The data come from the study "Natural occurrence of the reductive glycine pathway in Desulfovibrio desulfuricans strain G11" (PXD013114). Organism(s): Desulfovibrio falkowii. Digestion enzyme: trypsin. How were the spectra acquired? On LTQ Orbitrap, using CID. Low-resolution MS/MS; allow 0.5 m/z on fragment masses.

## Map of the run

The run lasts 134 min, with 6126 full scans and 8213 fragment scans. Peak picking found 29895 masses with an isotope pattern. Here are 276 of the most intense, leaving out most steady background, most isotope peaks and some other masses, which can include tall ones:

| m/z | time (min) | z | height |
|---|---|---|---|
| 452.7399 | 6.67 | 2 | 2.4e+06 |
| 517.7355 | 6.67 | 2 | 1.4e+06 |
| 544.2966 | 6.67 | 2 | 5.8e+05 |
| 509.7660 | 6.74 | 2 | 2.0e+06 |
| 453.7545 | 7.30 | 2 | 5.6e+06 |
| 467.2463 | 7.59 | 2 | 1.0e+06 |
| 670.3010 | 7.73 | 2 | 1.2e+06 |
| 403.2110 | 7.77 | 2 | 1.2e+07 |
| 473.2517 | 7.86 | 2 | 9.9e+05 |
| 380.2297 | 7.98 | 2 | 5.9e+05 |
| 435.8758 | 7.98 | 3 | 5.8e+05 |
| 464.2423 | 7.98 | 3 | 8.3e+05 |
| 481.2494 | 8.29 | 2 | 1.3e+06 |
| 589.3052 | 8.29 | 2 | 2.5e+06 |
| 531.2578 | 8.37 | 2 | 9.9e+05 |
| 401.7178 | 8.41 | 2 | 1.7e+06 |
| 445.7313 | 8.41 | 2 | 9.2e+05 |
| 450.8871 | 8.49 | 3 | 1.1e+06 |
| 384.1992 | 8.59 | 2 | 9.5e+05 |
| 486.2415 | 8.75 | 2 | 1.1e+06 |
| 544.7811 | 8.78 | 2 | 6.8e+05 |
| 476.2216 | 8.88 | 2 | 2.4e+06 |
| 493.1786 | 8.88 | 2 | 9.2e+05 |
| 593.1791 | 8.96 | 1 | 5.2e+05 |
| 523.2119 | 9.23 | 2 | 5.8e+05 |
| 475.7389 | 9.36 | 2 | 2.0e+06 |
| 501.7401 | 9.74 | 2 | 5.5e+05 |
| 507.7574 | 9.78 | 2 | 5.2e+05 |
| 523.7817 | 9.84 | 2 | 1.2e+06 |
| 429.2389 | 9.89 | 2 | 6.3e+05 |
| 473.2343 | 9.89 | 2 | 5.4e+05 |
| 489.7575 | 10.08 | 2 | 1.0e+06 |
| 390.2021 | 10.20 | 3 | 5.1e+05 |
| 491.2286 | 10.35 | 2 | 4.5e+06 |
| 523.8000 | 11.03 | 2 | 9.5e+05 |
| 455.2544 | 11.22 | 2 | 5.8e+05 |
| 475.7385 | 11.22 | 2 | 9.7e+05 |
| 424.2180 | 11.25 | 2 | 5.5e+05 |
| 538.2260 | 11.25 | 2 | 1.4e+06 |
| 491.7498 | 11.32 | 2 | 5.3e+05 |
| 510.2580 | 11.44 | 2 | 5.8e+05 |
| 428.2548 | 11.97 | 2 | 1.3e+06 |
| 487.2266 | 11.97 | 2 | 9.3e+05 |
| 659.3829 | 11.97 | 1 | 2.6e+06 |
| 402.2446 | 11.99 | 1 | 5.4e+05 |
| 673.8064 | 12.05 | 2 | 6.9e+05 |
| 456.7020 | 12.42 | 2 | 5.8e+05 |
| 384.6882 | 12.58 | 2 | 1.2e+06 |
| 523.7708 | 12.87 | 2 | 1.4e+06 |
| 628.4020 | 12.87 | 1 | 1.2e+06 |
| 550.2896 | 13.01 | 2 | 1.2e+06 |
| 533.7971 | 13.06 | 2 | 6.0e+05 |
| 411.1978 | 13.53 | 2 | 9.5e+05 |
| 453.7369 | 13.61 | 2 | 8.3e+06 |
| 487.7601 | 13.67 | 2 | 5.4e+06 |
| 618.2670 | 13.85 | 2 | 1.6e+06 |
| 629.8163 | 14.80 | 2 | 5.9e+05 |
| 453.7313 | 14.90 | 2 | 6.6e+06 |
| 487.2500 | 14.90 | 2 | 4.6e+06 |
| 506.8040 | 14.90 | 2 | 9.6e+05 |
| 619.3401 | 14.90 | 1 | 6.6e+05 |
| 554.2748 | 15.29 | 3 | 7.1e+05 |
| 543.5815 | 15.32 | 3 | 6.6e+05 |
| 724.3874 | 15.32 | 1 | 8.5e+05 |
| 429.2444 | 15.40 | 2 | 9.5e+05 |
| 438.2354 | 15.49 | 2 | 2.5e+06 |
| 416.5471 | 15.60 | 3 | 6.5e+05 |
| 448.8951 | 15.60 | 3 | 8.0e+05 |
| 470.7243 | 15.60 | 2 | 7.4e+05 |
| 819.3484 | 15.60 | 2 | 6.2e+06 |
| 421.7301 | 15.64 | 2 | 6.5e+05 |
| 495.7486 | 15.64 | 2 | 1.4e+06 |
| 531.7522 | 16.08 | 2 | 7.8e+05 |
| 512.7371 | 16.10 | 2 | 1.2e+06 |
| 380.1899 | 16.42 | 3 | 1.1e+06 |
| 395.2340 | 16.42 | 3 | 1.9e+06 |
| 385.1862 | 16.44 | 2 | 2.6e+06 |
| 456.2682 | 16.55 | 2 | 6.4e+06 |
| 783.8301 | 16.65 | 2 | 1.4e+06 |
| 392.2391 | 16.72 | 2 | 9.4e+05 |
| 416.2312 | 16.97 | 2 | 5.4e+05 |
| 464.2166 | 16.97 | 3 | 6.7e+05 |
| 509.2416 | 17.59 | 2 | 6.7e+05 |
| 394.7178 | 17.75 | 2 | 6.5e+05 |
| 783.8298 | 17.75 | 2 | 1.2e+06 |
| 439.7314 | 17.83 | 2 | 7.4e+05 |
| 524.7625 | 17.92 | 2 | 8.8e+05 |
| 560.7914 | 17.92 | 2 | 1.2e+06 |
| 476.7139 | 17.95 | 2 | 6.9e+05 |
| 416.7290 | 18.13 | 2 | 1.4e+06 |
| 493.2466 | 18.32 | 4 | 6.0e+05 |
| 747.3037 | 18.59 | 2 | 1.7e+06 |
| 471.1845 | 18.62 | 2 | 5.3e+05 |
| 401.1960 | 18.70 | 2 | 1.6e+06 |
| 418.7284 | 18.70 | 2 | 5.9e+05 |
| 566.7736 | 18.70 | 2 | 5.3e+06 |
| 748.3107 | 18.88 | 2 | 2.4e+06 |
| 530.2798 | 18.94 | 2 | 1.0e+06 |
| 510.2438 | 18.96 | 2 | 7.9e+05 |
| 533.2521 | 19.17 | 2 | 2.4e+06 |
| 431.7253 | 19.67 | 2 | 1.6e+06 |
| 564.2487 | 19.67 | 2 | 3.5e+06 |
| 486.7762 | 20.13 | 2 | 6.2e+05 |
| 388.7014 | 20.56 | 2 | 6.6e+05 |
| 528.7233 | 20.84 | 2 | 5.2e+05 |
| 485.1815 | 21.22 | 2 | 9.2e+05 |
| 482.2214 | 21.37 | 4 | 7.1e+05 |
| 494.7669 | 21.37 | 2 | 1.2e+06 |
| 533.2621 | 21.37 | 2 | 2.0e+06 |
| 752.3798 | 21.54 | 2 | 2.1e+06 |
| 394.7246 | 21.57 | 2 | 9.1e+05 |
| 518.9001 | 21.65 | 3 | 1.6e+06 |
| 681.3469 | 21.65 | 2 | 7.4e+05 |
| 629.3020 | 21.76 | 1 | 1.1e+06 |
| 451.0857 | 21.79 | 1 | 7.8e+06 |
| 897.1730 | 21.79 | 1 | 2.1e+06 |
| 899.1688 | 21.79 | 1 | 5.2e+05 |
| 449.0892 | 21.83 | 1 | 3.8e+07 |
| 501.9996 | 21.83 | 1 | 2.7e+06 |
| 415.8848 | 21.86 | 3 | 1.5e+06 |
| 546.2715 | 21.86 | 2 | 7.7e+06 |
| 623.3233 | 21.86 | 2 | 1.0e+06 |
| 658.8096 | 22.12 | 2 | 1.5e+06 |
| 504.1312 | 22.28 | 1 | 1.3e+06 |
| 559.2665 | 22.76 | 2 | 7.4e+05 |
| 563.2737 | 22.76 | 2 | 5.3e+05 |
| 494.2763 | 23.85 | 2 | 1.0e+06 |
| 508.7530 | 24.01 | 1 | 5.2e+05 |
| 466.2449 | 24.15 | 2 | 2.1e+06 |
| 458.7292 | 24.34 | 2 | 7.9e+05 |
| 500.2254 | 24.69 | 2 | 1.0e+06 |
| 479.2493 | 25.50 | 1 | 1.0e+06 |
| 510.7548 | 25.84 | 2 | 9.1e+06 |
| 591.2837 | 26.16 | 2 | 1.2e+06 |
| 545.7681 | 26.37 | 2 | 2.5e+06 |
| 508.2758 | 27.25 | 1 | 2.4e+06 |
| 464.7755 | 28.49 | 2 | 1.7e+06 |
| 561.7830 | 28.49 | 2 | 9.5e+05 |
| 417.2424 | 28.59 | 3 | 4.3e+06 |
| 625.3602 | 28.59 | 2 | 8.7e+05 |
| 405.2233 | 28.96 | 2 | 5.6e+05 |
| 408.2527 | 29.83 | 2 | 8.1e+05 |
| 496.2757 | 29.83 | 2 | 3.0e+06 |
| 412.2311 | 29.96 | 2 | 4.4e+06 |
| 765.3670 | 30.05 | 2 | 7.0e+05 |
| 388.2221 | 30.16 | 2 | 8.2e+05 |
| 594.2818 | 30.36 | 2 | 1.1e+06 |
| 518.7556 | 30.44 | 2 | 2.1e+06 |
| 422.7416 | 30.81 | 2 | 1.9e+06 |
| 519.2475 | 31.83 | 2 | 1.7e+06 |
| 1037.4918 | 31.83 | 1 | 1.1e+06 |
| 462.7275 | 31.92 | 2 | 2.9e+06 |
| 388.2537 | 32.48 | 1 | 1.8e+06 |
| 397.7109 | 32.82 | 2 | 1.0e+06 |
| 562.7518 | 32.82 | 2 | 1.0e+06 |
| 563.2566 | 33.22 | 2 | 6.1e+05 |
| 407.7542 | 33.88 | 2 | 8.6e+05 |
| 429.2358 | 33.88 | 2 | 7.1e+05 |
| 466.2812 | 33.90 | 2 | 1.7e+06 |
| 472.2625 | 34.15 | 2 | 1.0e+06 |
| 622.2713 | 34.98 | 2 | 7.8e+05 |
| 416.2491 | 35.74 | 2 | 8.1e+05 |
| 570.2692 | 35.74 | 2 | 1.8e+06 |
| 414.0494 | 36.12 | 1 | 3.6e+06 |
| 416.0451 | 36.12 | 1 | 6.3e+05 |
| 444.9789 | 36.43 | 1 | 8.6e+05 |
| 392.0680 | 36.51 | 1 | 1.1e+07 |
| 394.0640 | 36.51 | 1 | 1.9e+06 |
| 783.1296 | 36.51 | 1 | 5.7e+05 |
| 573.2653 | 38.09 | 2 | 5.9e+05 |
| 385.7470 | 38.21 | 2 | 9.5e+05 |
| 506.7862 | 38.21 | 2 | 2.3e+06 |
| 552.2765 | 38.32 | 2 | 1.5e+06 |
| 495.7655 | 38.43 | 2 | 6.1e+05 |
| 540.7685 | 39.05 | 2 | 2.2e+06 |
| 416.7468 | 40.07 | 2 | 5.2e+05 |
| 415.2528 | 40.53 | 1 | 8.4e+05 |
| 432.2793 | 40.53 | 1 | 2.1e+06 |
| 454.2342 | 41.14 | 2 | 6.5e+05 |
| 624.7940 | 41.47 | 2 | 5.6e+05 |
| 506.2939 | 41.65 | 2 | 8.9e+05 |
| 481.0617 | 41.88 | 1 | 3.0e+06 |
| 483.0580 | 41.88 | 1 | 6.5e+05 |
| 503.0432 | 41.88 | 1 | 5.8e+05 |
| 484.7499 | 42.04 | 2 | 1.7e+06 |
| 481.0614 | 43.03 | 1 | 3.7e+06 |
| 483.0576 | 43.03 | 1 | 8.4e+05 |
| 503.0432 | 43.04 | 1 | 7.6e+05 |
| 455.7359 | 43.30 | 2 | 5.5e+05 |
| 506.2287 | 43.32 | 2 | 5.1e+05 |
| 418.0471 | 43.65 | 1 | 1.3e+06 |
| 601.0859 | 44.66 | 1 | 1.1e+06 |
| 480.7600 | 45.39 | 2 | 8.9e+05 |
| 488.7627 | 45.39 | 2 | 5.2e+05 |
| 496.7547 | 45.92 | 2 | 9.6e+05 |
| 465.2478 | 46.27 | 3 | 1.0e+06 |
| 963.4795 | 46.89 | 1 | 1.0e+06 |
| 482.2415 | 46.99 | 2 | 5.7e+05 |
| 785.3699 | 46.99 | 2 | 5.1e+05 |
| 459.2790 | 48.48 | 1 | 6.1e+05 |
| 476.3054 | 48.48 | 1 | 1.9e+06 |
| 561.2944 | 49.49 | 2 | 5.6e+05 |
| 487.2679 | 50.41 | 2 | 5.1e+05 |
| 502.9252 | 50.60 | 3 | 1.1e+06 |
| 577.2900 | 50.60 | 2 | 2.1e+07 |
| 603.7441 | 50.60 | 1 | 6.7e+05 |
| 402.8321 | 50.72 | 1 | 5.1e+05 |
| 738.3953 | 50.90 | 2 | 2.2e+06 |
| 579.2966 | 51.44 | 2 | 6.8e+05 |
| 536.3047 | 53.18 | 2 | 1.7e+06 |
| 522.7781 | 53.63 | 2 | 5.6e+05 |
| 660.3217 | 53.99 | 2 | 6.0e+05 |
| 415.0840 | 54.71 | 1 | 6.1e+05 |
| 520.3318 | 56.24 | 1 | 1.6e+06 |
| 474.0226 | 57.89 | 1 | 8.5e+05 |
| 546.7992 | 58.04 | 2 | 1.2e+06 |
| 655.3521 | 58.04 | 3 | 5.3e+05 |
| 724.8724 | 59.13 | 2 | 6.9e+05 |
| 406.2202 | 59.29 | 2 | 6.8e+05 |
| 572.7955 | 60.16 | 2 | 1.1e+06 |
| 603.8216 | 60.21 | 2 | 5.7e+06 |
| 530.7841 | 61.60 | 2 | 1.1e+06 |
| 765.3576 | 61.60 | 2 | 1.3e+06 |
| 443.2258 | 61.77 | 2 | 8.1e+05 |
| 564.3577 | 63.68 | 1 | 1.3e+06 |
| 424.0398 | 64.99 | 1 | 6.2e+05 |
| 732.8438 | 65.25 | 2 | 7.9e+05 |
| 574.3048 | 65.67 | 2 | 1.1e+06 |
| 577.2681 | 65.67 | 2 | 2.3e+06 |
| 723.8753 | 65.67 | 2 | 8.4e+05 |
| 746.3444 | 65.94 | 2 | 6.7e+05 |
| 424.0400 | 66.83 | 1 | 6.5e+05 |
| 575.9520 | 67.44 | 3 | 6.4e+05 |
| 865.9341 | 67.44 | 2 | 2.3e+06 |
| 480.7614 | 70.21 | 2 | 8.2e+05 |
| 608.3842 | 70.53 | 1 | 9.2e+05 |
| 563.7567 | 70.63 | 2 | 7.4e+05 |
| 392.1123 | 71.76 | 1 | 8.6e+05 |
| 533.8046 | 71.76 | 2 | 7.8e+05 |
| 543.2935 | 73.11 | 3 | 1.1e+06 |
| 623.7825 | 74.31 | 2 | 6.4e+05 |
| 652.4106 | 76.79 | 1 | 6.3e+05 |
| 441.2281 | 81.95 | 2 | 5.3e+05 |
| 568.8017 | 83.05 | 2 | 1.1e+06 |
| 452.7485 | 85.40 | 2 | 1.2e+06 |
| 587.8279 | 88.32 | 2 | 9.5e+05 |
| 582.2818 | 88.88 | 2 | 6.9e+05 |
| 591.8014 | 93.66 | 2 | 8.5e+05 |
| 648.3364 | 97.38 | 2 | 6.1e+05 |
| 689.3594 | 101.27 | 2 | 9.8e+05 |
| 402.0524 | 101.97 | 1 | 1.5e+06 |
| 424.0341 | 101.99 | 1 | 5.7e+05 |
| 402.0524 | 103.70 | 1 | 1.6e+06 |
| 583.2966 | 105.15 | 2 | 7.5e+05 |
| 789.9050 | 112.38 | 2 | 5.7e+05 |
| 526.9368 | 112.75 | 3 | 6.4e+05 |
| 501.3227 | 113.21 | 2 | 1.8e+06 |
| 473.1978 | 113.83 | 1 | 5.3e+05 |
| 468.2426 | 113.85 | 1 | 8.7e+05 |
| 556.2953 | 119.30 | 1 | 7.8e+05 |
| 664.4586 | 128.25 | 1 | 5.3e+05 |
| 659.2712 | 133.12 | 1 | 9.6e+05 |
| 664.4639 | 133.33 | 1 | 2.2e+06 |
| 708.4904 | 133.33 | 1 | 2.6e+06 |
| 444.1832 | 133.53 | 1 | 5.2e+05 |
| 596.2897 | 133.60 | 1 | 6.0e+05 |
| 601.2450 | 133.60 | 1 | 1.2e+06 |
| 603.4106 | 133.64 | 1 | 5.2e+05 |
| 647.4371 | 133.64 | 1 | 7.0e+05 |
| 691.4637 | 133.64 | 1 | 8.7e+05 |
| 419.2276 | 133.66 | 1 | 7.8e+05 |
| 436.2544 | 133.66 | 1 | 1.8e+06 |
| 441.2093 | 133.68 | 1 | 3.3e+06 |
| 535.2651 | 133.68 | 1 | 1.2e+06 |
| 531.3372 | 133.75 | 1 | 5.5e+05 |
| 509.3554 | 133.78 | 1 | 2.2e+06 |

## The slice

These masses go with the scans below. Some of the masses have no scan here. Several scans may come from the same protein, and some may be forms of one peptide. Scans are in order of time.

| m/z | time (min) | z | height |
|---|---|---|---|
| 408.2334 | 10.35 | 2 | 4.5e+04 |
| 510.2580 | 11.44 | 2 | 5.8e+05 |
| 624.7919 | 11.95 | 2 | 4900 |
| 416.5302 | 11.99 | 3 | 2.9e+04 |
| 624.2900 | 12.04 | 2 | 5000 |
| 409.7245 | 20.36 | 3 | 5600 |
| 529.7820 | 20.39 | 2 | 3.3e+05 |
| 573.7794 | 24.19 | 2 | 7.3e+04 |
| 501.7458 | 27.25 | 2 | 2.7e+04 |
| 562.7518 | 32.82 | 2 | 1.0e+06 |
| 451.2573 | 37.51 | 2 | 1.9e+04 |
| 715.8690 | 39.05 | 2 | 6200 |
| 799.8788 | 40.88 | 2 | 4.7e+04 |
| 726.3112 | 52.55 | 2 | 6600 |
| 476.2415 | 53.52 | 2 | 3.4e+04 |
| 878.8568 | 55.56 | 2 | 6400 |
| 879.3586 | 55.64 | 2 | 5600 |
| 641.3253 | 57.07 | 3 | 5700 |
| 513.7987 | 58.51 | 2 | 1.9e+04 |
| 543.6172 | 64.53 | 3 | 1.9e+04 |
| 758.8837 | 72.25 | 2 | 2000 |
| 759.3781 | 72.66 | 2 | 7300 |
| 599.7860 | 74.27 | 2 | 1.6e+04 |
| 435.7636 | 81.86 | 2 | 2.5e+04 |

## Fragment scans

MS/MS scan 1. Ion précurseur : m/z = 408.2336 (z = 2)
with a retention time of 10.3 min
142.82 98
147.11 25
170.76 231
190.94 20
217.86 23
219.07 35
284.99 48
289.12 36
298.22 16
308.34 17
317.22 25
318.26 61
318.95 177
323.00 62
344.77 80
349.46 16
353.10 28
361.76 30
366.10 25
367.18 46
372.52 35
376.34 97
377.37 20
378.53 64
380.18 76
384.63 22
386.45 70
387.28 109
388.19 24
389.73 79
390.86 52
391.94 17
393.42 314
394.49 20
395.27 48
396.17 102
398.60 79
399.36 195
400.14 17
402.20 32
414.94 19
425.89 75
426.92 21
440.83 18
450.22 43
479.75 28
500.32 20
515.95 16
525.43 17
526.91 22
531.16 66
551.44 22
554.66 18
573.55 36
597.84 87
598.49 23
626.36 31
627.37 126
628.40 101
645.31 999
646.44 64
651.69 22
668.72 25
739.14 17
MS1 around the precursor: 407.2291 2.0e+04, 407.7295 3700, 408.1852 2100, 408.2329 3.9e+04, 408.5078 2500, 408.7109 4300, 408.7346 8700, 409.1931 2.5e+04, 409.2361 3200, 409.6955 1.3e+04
Assigned peaks:
y2: 217.86
y3: 289.12
y4: 402.20
y5: 531.16
y6: 645.31
b2: 170.76
b3: 284.99
b4-H2O: 396.17
a2: 142.82
parent-H2O^2: 399.36
y6 13C: 646.44
First choice: AVNEIAAK
ID confidence: 99%

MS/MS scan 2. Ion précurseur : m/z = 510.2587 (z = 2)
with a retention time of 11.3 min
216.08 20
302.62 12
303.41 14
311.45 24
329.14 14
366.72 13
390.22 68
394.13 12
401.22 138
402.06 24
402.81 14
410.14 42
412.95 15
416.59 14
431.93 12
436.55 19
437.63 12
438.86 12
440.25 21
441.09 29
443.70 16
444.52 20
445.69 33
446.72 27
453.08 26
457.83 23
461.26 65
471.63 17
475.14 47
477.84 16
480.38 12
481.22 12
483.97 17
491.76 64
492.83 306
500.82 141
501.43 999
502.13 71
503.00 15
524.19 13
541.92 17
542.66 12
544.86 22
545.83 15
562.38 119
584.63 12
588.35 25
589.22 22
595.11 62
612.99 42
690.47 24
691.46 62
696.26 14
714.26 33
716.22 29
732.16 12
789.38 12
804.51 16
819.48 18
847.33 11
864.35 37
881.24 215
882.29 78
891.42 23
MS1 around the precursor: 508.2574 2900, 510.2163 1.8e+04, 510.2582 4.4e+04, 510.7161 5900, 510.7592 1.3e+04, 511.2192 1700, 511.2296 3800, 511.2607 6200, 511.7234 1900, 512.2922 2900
Assigned peaks:
y3: 390.22
y4: 461.26
y5: 562.38
y6: 691.46
y8: 891.42
b2: 216.08
b4-H2O: 440.25
b4-NH3: 441.09
b7-NH3: 714.26
parent-H2O^2: 501.43
First choice: QSLETATNR
ID confidence: 99%

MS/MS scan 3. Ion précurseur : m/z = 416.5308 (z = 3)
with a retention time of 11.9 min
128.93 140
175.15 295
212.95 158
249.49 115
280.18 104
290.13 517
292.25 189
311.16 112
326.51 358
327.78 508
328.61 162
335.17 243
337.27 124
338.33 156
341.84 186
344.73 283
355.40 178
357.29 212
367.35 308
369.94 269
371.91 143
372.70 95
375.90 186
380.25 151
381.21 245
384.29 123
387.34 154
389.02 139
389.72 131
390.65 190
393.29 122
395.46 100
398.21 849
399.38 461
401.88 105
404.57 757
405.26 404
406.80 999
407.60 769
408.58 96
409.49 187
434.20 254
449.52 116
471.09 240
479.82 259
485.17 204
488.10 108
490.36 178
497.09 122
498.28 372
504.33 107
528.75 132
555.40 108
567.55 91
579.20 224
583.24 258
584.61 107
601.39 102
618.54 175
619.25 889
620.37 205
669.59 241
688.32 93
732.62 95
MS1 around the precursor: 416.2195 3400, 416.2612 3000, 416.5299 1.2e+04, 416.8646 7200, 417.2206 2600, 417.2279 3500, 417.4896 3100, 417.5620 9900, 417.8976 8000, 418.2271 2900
Assigned peaks:
y1: 175.15
y2: 290.13
y3: 405.26
y4: 579.20
y6^2: 375.90
b4: 498.28
b5: 555.40
b6^2: 335.17
b8^2: 479.82
First choice: VRIEGNC[+71.0371]DDR
ID confidence: 99%

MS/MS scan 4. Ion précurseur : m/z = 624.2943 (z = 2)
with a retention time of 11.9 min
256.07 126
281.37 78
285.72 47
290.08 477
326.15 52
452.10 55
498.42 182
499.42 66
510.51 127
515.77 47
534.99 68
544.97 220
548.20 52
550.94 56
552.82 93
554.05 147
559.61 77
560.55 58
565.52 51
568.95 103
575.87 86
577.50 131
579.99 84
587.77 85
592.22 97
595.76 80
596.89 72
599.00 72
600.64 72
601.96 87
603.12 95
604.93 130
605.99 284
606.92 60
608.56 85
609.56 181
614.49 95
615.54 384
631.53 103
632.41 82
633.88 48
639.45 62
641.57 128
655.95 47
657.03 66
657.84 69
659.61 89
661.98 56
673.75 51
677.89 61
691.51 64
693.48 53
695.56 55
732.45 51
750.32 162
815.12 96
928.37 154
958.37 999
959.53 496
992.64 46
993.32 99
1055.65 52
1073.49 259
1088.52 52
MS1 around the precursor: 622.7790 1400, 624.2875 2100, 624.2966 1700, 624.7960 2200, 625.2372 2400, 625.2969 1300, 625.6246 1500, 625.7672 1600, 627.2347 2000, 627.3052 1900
Assigned peaks:
y2: 290.08
y6: 750.32
b2: 256.07
b4: 498.42
b8: 958.37
b9: 1073.49
parent-H2O^2: 615.54
b4 13C: 499.42
b8 13C: 959.53
First choice: VRIEGNC[+71.0371]DDR
ID confidence: 95%

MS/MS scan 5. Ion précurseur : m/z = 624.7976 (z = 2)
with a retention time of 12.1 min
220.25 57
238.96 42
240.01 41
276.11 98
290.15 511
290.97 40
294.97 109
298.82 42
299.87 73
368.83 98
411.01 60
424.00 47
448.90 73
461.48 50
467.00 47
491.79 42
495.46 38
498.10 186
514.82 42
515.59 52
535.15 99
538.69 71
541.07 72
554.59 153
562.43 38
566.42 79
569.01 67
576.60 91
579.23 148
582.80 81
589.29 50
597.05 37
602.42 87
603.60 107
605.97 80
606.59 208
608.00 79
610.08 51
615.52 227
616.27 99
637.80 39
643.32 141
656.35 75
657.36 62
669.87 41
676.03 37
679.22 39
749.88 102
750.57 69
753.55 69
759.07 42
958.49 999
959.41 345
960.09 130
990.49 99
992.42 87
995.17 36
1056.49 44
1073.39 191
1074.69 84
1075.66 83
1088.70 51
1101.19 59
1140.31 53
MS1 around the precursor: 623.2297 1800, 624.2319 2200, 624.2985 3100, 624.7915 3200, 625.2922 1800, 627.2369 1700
Assigned peaks:
y2: 290.15
y4: 579.23
y8: 992.42
b4: 498.10
b8: 958.49
b9: 1073.39
b9-NH3: 1056.49
parent-H2O^2: 615.52
b8 13C: 959.41
First choice: VRIEGNC[+71.0371]DDR at M+1
ID confidence: 99%

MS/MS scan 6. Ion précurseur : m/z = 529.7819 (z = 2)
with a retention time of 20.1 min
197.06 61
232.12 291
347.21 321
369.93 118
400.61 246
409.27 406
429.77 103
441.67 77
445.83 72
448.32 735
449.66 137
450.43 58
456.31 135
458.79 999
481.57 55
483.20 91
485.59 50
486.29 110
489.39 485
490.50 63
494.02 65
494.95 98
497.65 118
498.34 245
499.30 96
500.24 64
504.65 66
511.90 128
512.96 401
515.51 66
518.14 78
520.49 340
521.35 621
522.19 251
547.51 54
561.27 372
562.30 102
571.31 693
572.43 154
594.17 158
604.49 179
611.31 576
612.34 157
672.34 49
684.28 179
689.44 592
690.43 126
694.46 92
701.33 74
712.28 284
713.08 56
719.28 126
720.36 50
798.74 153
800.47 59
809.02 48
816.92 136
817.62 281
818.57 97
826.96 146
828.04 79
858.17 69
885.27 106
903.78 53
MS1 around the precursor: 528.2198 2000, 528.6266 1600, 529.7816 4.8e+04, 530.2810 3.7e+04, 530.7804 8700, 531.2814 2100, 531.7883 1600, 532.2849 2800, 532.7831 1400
Assigned peaks:
y2: 232.12
y3: 347.21
y4: 448.32
y5: 561.27
y6: 689.44
y7: 817.62
y7^2: 409.27
y8^2: 458.79
b5: 498.34
b6: 611.31
b7: 712.28
y6-NH3: 672.34
y7-NH3: 800.47
b7-H2O: 694.46
parent-H2O^2: 520.49
b5 13C: 499.30
y5 13C: 562.30
b6 13C: 612.34
y6 13C: 690.43
b7 13C: 713.08
y7 13C: 818.57
First choice: AAVQQITDGR
ID confidence: 99%

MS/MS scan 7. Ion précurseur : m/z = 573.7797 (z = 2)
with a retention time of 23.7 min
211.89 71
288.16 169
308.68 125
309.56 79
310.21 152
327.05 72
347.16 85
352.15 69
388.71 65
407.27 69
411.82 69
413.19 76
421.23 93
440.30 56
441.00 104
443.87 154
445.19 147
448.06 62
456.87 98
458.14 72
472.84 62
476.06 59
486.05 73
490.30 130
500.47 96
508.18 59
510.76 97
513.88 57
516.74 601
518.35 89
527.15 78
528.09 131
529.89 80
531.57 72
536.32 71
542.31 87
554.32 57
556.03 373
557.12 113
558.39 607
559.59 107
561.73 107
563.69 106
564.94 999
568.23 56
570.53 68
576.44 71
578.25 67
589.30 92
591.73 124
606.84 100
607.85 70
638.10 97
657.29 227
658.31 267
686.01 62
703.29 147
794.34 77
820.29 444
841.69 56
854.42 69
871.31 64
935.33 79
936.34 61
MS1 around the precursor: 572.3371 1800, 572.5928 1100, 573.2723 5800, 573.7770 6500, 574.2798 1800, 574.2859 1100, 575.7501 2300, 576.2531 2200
Assigned peaks:
y3: 347.16
y5: 558.39
y6: 657.29
y7: 820.29
y8: 935.33
y9^2: 516.74
b3: 327.05
b4: 490.30
b5: 589.30
b6: 703.29
b8: 871.31
b3-NH3: 310.21
b8-NH3: 854.42
parent-H2O^2: 564.94
y5 13C: 559.59
First choice: NPDYVNPATR
ID confidence: 99%

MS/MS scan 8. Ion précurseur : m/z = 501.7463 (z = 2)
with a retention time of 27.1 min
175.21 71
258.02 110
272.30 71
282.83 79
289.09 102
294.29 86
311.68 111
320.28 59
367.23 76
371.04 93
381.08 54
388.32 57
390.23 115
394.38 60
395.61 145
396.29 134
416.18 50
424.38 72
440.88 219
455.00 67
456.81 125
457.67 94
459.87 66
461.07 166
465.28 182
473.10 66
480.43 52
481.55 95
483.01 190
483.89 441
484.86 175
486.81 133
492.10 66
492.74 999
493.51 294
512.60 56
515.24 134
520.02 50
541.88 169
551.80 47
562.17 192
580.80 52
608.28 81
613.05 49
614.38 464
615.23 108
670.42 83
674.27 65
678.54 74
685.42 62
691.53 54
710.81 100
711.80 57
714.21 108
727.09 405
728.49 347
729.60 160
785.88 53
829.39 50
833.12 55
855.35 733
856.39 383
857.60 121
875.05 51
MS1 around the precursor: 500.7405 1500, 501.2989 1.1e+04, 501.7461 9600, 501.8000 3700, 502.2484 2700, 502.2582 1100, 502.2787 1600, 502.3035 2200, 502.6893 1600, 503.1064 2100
Against scan 2, this peptide measures about 17.02 Da lighter. The peaks in common include scan 2's y3, y4 and y5.
Assigned peaks:
y2: 289.09
y3: 390.23
y4: 461.07
y5: 562.17
b4: 440.88
b5: 541.88
b6: 613.05
b7: 714.21
parent-H2O^2: 492.74
First choice: [-17.0265]-QSLETATNR
ID confidence: 99%

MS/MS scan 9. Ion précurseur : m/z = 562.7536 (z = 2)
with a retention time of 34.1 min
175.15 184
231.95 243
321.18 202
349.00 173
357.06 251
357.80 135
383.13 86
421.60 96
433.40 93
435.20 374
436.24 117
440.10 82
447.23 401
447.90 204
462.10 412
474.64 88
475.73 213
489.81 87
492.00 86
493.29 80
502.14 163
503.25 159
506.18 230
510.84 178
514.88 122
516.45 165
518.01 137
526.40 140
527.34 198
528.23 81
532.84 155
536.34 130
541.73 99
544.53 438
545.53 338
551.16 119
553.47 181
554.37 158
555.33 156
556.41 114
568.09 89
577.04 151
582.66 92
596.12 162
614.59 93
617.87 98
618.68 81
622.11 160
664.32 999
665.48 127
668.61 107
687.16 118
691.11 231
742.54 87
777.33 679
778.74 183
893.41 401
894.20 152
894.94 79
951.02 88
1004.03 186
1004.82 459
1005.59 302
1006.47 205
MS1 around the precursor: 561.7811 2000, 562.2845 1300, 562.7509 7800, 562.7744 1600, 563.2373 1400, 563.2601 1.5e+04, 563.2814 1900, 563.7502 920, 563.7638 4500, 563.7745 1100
Assigned peaks:
y1: 175.15
y7: 893.41
y7^2: 447.23
y8^2: 475.73
b2: 231.95
b6-NH3: 687.16
First choice: C[+71.0371]GPC[+71.0371]NSFVR
ID confidence: 98%

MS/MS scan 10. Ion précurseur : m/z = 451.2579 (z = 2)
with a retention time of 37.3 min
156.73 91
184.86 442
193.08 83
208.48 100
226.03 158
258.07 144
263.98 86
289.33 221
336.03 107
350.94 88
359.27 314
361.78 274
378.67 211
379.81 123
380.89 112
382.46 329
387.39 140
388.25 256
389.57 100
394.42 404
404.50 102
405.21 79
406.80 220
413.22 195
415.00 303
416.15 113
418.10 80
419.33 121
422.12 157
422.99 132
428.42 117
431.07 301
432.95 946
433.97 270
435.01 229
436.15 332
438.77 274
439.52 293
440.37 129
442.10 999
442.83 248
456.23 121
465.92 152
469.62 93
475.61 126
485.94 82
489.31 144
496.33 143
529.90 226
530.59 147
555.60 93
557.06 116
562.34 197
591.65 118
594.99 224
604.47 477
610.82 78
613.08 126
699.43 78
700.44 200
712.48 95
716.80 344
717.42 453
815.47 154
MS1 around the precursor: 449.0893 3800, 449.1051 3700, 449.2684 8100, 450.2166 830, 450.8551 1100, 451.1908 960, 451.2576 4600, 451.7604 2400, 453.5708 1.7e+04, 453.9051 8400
Assigned peaks:
y2: 289.33
y3: 388.25
y4: 489.31
y5: 604.47
y6: 717.42
y6^2: 359.27
b4: 413.22
b5-H2O: 496.33
parent-H2O^2: 442.10
First choice: ALLDTVNR
ID confidence: 99%

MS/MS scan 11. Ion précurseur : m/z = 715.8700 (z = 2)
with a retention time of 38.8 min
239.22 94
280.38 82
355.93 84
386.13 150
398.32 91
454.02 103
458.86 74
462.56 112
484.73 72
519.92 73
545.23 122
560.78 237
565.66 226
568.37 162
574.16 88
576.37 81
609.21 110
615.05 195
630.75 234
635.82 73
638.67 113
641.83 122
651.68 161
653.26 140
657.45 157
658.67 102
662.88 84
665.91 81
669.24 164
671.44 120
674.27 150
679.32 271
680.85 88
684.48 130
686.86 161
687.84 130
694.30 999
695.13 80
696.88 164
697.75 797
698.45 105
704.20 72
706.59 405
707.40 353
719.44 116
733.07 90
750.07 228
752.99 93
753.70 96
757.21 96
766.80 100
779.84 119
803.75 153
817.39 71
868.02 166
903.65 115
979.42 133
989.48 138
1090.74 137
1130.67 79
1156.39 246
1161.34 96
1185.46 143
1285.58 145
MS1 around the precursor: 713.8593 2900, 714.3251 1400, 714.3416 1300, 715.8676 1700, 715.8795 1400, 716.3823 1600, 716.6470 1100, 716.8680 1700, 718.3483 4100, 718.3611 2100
Assigned peaks: -
First choice: none found

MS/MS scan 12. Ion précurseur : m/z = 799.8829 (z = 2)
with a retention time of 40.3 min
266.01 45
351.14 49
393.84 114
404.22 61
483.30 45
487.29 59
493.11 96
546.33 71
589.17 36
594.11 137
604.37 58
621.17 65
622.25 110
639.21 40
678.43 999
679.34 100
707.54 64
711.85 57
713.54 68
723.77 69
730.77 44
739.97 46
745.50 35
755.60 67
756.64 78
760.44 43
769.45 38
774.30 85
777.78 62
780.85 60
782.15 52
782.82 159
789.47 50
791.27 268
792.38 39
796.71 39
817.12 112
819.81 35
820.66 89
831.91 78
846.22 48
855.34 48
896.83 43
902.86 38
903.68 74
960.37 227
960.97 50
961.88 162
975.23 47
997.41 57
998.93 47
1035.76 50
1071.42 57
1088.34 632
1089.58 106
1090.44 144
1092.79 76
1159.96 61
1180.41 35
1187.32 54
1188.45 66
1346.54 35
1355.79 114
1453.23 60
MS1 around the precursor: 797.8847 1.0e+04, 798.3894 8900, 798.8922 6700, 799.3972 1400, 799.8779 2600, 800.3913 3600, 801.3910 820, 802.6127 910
Assigned peaks:
y3: 404.22
y5: 546.33
y7: 789.47
y9: 960.37
y10: 1088.34
y13: 1355.79
b6: 639.21
y10-NH3: 1071.42
b5-H2O: 493.11
b6-NH3: 622.25
a5: 483.30
y13^2 or b7-H2O: 678.43
First choice: ENPAVQGNNEAAWAK
ID confidence: 99%

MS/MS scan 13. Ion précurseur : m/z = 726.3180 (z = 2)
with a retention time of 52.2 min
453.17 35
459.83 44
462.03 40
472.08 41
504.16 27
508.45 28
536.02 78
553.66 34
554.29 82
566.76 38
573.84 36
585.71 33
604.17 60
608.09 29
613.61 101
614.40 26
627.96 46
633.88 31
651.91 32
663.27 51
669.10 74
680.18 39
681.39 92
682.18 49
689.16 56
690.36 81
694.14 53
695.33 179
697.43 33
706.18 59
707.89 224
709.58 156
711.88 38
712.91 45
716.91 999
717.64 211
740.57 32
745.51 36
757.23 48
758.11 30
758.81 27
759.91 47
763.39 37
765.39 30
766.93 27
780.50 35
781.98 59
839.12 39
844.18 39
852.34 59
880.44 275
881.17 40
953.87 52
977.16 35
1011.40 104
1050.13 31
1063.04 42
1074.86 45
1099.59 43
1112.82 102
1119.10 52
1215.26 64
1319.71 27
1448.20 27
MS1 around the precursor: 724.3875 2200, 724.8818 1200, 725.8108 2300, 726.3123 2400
Assigned peaks: -
First choice: unassigned

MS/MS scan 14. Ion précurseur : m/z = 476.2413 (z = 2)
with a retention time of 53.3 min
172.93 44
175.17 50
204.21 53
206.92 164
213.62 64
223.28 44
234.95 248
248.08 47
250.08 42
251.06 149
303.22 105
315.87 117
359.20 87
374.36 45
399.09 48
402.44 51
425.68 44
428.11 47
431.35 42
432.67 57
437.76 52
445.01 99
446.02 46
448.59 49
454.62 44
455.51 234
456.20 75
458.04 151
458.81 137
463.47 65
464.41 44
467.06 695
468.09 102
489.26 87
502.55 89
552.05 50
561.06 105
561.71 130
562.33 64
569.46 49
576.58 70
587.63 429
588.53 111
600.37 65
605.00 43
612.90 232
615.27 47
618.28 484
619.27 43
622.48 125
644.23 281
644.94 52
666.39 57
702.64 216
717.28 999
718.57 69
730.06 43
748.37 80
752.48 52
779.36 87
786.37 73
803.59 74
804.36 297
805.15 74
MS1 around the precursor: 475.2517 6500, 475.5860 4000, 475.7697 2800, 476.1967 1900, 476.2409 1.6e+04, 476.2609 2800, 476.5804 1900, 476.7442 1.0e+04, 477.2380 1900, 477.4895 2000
Assigned peaks:
y2: 204.21
y3: 303.22
y5: 489.26
y6: 618.28
y7: 717.28
y7^2: 359.20
y8: 804.36
b2: 234.95
b7: 748.37
y8-H2O: 786.37
a2: 206.92
parent-H2O^2: 467.06
y6 13C: 619.27
First choice: FSVEDAVGK
ID confidence: 99%

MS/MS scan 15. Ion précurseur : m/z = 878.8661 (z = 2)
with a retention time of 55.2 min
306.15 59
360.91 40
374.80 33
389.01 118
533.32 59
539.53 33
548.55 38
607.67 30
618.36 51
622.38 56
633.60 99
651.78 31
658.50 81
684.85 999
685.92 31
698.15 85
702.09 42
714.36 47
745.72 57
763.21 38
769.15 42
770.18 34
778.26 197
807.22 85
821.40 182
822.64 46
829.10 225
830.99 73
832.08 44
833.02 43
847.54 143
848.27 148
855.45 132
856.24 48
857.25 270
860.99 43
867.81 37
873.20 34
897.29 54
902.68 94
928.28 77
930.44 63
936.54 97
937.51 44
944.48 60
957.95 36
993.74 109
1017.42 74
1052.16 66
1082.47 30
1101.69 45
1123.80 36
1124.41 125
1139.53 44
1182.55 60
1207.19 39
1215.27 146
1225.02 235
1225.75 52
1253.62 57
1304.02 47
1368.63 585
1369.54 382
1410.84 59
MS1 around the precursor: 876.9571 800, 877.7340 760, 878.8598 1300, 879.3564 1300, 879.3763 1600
Assigned peaks:
y2: 306.15
y5: 633.60
y12: 1368.63
y12^2: 684.85
y14^2: 778.26
b4: 389.01
b11: 1124.41
y11-H2O: 1253.62
y7 or b8: 821.40
y8 or b9: 936.54
y12 13C: 1369.54
First choice: TTGEPGYDDGMTPEMR
ID confidence: 90%

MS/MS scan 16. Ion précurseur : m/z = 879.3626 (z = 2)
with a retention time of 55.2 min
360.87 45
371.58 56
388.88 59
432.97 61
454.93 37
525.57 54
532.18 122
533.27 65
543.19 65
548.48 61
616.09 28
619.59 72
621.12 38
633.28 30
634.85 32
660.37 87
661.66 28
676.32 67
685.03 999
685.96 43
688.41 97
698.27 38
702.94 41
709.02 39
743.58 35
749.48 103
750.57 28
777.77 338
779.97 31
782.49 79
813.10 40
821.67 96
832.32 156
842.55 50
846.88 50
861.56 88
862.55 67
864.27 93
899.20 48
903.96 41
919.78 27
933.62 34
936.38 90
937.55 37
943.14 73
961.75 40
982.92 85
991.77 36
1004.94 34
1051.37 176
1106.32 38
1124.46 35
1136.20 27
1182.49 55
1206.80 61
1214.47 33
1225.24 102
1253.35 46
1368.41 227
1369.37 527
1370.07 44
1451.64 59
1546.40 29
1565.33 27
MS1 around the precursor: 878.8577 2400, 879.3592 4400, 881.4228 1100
Assigned peaks:
y4: 532.18
y5: 633.28
y9: 1051.37
y10: 1214.47
y12: 1368.41
y12^2: 685.03
y13^2: 749.48
y14^2: 777.77
b6: 543.19
b11: 1124.46
b12: 1225.24
b14: 1451.64
y11-H2O: 1253.35
b7-H2O: 688.41
b11-H2O: 1106.32
y8 or b9: 936.38
First choice: TTGEPGYDDGMTPEMR at M+1
ID confidence: 99%

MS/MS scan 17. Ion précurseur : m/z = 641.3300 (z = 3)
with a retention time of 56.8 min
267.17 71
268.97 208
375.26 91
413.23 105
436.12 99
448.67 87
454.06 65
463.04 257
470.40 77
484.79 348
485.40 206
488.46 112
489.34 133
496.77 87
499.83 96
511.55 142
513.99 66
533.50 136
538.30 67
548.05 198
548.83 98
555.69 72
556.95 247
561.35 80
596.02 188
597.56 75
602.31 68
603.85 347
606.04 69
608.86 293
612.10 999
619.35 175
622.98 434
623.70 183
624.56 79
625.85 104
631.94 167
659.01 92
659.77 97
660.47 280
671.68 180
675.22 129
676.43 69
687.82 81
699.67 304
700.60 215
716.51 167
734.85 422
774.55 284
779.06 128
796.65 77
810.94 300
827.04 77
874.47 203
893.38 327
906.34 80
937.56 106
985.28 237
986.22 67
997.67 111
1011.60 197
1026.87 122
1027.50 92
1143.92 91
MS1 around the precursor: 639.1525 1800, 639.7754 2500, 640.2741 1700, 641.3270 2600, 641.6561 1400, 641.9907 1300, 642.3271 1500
Assigned peaks:
y3: 375.26
y4: 488.46
y6: 602.31
y7: 699.67
y10^2: 513.99
y16^2: 893.38
b2: 268.97
b7^2: 448.67
b10^2: 612.10
b14^2: 774.55
b5-NH3: 619.35
First choice: HMRPNPYAQQPGGIVEK
ID confidence: 99%

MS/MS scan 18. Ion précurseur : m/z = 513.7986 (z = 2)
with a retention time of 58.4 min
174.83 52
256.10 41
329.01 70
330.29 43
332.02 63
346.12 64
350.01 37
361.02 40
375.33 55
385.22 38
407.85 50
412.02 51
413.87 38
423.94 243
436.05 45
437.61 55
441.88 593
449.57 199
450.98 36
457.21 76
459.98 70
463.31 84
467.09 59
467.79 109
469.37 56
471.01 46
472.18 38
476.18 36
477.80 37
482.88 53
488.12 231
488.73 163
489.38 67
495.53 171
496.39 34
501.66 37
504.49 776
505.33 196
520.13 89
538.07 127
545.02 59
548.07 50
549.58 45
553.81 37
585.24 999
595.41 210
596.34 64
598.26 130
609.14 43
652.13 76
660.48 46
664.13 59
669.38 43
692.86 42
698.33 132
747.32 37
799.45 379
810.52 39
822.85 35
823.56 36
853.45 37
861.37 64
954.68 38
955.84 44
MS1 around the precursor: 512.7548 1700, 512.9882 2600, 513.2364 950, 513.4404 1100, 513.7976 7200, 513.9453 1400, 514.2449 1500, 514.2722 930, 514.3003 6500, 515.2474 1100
Assigned peaks:
y5: 488.12
y6: 585.24
y7: 698.33
y8: 799.45
y9^2: 449.57
b4: 329.01
b9: 823.56
parent-H2O^2: 504.49
First choice: GAVTLPNGLGK
ID confidence: 99%

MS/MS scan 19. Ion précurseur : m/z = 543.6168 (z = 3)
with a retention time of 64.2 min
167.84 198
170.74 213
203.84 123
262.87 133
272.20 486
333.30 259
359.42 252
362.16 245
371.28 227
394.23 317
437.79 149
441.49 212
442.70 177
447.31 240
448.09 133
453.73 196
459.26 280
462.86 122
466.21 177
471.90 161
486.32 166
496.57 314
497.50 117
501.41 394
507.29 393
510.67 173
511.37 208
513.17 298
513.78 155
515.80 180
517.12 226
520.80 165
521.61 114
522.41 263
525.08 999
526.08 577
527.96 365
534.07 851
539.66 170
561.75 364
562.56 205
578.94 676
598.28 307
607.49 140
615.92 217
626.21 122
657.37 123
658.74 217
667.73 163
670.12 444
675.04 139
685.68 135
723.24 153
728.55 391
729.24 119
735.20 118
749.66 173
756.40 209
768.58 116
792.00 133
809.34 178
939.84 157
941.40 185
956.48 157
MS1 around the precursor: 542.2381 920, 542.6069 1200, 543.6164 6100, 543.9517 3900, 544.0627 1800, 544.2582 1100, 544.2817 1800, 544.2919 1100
Assigned peaks:
y2: 272.20
y3: 371.28
y7^2: 394.23
b6: 729.24
b8^2: 486.32
First choice: C[+71.0371]RPTTVLEDATVPR
ID confidence: 90%

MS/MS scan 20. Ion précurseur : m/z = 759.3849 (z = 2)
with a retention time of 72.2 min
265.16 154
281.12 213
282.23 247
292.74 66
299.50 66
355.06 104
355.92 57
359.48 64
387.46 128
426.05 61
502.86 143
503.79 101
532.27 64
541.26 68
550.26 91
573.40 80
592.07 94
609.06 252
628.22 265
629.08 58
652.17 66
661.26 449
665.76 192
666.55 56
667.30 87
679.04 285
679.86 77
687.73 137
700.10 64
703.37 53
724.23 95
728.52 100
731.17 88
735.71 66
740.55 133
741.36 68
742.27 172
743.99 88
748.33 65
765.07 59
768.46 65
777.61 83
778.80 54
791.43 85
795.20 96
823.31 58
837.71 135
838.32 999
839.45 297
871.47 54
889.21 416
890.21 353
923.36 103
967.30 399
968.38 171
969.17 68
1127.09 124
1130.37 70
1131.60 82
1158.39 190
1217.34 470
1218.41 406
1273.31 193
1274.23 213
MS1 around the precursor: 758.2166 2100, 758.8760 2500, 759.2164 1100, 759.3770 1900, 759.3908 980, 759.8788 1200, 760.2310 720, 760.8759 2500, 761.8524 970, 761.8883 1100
Assigned peaks:
y6: 628.22
y8: 838.32
y9: 967.30
y11: 1217.34
y11^2: 609.06
y12^2: 665.76
b5: 550.26
b6: 679.04
b8: 889.21
b11: 1158.39
b12: 1273.31
y7-NH3: 724.23
b5-H2O: 532.27
b6-H2O: 661.26
b8-H2O: 871.47
a7: 748.33
y6 13C: 629.08
b6 13C: 679.86
y8 13C: 839.45
y11 13C: 1218.41
First choice: SVISYEPLPGDDPK at M+1
ID confidence: 99%

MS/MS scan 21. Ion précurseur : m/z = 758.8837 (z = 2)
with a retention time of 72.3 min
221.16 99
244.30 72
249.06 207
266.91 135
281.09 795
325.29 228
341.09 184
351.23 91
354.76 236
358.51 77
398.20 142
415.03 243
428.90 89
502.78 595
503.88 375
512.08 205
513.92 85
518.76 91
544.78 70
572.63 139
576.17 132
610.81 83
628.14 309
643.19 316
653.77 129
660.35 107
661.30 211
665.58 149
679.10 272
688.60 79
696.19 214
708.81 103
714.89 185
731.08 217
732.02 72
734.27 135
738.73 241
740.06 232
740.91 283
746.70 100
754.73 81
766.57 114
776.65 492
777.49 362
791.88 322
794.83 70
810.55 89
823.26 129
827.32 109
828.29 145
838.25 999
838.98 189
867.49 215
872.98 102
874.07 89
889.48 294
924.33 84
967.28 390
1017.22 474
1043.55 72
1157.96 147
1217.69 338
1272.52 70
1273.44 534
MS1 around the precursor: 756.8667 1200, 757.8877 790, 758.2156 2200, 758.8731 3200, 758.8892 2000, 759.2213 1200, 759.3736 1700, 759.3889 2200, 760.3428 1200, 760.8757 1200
Assigned peaks:
y2: 244.30
y6: 628.14
y8: 838.25
y9: 967.28
y11: 1217.69
b6: 679.10
b8: 889.48
b10: 1043.55
b12: 1273.44
y3-H2O: 341.09
b6-H2O: 661.30
First choice: SVISYEPLPGDDPK
ID confidence: 99%

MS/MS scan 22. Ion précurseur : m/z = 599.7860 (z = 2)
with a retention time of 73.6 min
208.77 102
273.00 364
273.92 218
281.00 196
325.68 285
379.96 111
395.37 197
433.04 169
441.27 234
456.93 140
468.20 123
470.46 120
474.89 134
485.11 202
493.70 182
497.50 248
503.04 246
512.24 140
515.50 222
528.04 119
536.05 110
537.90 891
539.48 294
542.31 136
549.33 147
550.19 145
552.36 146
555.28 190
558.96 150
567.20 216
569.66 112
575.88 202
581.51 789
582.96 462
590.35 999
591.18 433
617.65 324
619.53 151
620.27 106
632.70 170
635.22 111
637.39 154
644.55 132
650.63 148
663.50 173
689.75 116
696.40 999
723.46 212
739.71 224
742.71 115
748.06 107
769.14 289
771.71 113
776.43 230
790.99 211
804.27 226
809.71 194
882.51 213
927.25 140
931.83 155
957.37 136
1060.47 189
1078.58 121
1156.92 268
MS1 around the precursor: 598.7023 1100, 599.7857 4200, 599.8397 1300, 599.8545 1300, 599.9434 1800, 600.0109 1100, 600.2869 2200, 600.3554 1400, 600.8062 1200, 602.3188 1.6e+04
Assigned peaks:
y4: 542.31
y6: 696.40
b5: 503.04
b8: 804.27
b5-H2O: 485.11
parent-H2O^2: 590.35
First choice: C[+71.0371]GGTLPGFGYR
ID confidence: 90%

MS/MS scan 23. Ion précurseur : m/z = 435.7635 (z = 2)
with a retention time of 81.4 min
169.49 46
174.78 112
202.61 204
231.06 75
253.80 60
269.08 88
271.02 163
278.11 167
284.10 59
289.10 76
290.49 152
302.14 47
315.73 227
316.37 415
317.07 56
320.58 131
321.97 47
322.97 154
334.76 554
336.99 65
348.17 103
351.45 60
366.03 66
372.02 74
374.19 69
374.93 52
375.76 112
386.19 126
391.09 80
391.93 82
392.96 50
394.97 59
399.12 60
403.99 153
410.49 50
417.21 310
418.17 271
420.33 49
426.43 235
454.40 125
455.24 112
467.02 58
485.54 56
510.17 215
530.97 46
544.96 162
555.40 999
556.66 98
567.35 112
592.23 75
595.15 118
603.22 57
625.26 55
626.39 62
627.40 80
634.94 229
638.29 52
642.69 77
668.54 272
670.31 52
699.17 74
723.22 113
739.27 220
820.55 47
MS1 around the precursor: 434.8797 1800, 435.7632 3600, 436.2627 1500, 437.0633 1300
Assigned peaks:
y5: 555.40
y5^2: 278.11
y6: 668.54
y6^2: 334.76
y7: 739.27
b3: 316.37
b6: 625.26
First choice: MALPVLAR
ID confidence: 65%

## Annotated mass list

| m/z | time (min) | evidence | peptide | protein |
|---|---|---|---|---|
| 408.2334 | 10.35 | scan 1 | AVNEIAAK | FAD-linked oxidase C-terminal domain-containing protein (A0ABQ0E4Q0) |
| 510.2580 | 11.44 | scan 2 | QSLETATNR | ABC transporter substrate-binding protein (A0ABQ0EA52) |
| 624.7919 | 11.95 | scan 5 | VRIEGNC[+71.0371]DDR at M+1 | pal |
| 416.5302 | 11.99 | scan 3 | VRIEGNC[+71.0371]DDR | pal |
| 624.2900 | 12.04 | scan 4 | VRIEGNC[+71.0371]DDR | pal |
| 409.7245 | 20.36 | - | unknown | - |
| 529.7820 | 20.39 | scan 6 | AAVQQITDGR | pal |
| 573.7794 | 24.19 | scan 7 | NPDYVNPATR | ABC transporter substrate-binding protein (A0ABQ0EA52) |
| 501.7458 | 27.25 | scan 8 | [-17.0265]-QSLETATNR | ABC transporter substrate-binding protein (A0ABQ0EA52) |
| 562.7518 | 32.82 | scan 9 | C[+71.0371]GPC[+71.0371]NSFVR | - |
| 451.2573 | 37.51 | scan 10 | ALLDTVNR | rplA |
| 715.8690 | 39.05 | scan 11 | unknown | - |
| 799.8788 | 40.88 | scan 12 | ENPAVQGNNEAAWAK | pal |
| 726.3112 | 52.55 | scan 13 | unknown | - |
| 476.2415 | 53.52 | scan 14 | FSVEDAVGK | rplA |
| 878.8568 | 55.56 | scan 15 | TTGEPGYDDGMTPEMR | pal |
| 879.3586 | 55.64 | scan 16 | TTGEPGYDDGMTPEMR at M+1 | pal |
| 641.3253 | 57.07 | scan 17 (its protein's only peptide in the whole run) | HMRPNPYAQQPGGIVEK | rplX (rests on one peptide) |
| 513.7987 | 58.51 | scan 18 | GAVTLPNGLGK | rplA |
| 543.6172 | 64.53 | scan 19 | C[+71.0371]RPTTVLEDATVPR | FAD-linked oxidase C-terminal domain-containing protein (A0ABQ0E4Q0) |
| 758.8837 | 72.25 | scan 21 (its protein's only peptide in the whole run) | SVISYEPLPGDDPK | UDP-glucuronate decarboxylase (A0ABQ0E913) (rests on one peptide) |
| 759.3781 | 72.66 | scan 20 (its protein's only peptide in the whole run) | SVISYEPLPGDDPK at M+1 | UDP-glucuronate decarboxylase (A0ABQ0E913) (rests on one peptide) |
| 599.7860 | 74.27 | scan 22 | C[+71.0371]GGTLPGFGYR | - |
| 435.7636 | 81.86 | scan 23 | MALPVLAR (uncertain) | FAD-linked oxidase C-terminal domain-containing protein (A0ABQ0E4Q0), if the peptide is right |

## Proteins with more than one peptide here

- Scans 1 and 19: 2 peptides of FAD-linked oxidase C-terminal domain-containing protein (Defa_01960, A0ABQ0E4Q0). These scans cover residues 334-347 and 356-363 of its 461 residues. Scan 23 may belong here too.
- Scans 2, 7 and 8: 2 peptides of ABC transporter substrate-binding protein (Defa_21510, A0ABQ0EA52). These scans cover residues 36-44 and 51-60 of its 214 residues.
- Scans 3, 4, 5, 6, 12, 15 and 16: 4 peptides of Peptidoglycan-associated lipoprotein (pal, A0ABQ0E8Z8). These scans cover residues 24-49, 82-91 and 130-144 of its 155 residues.
- Scans 10, 14 and 18: 3 peptides of Large ribosomal subunit protein uL1 (rplA, A0ABQ0E6D3). These scans cover residues 29-37, 69-79 and 199-206 of its 243 residues.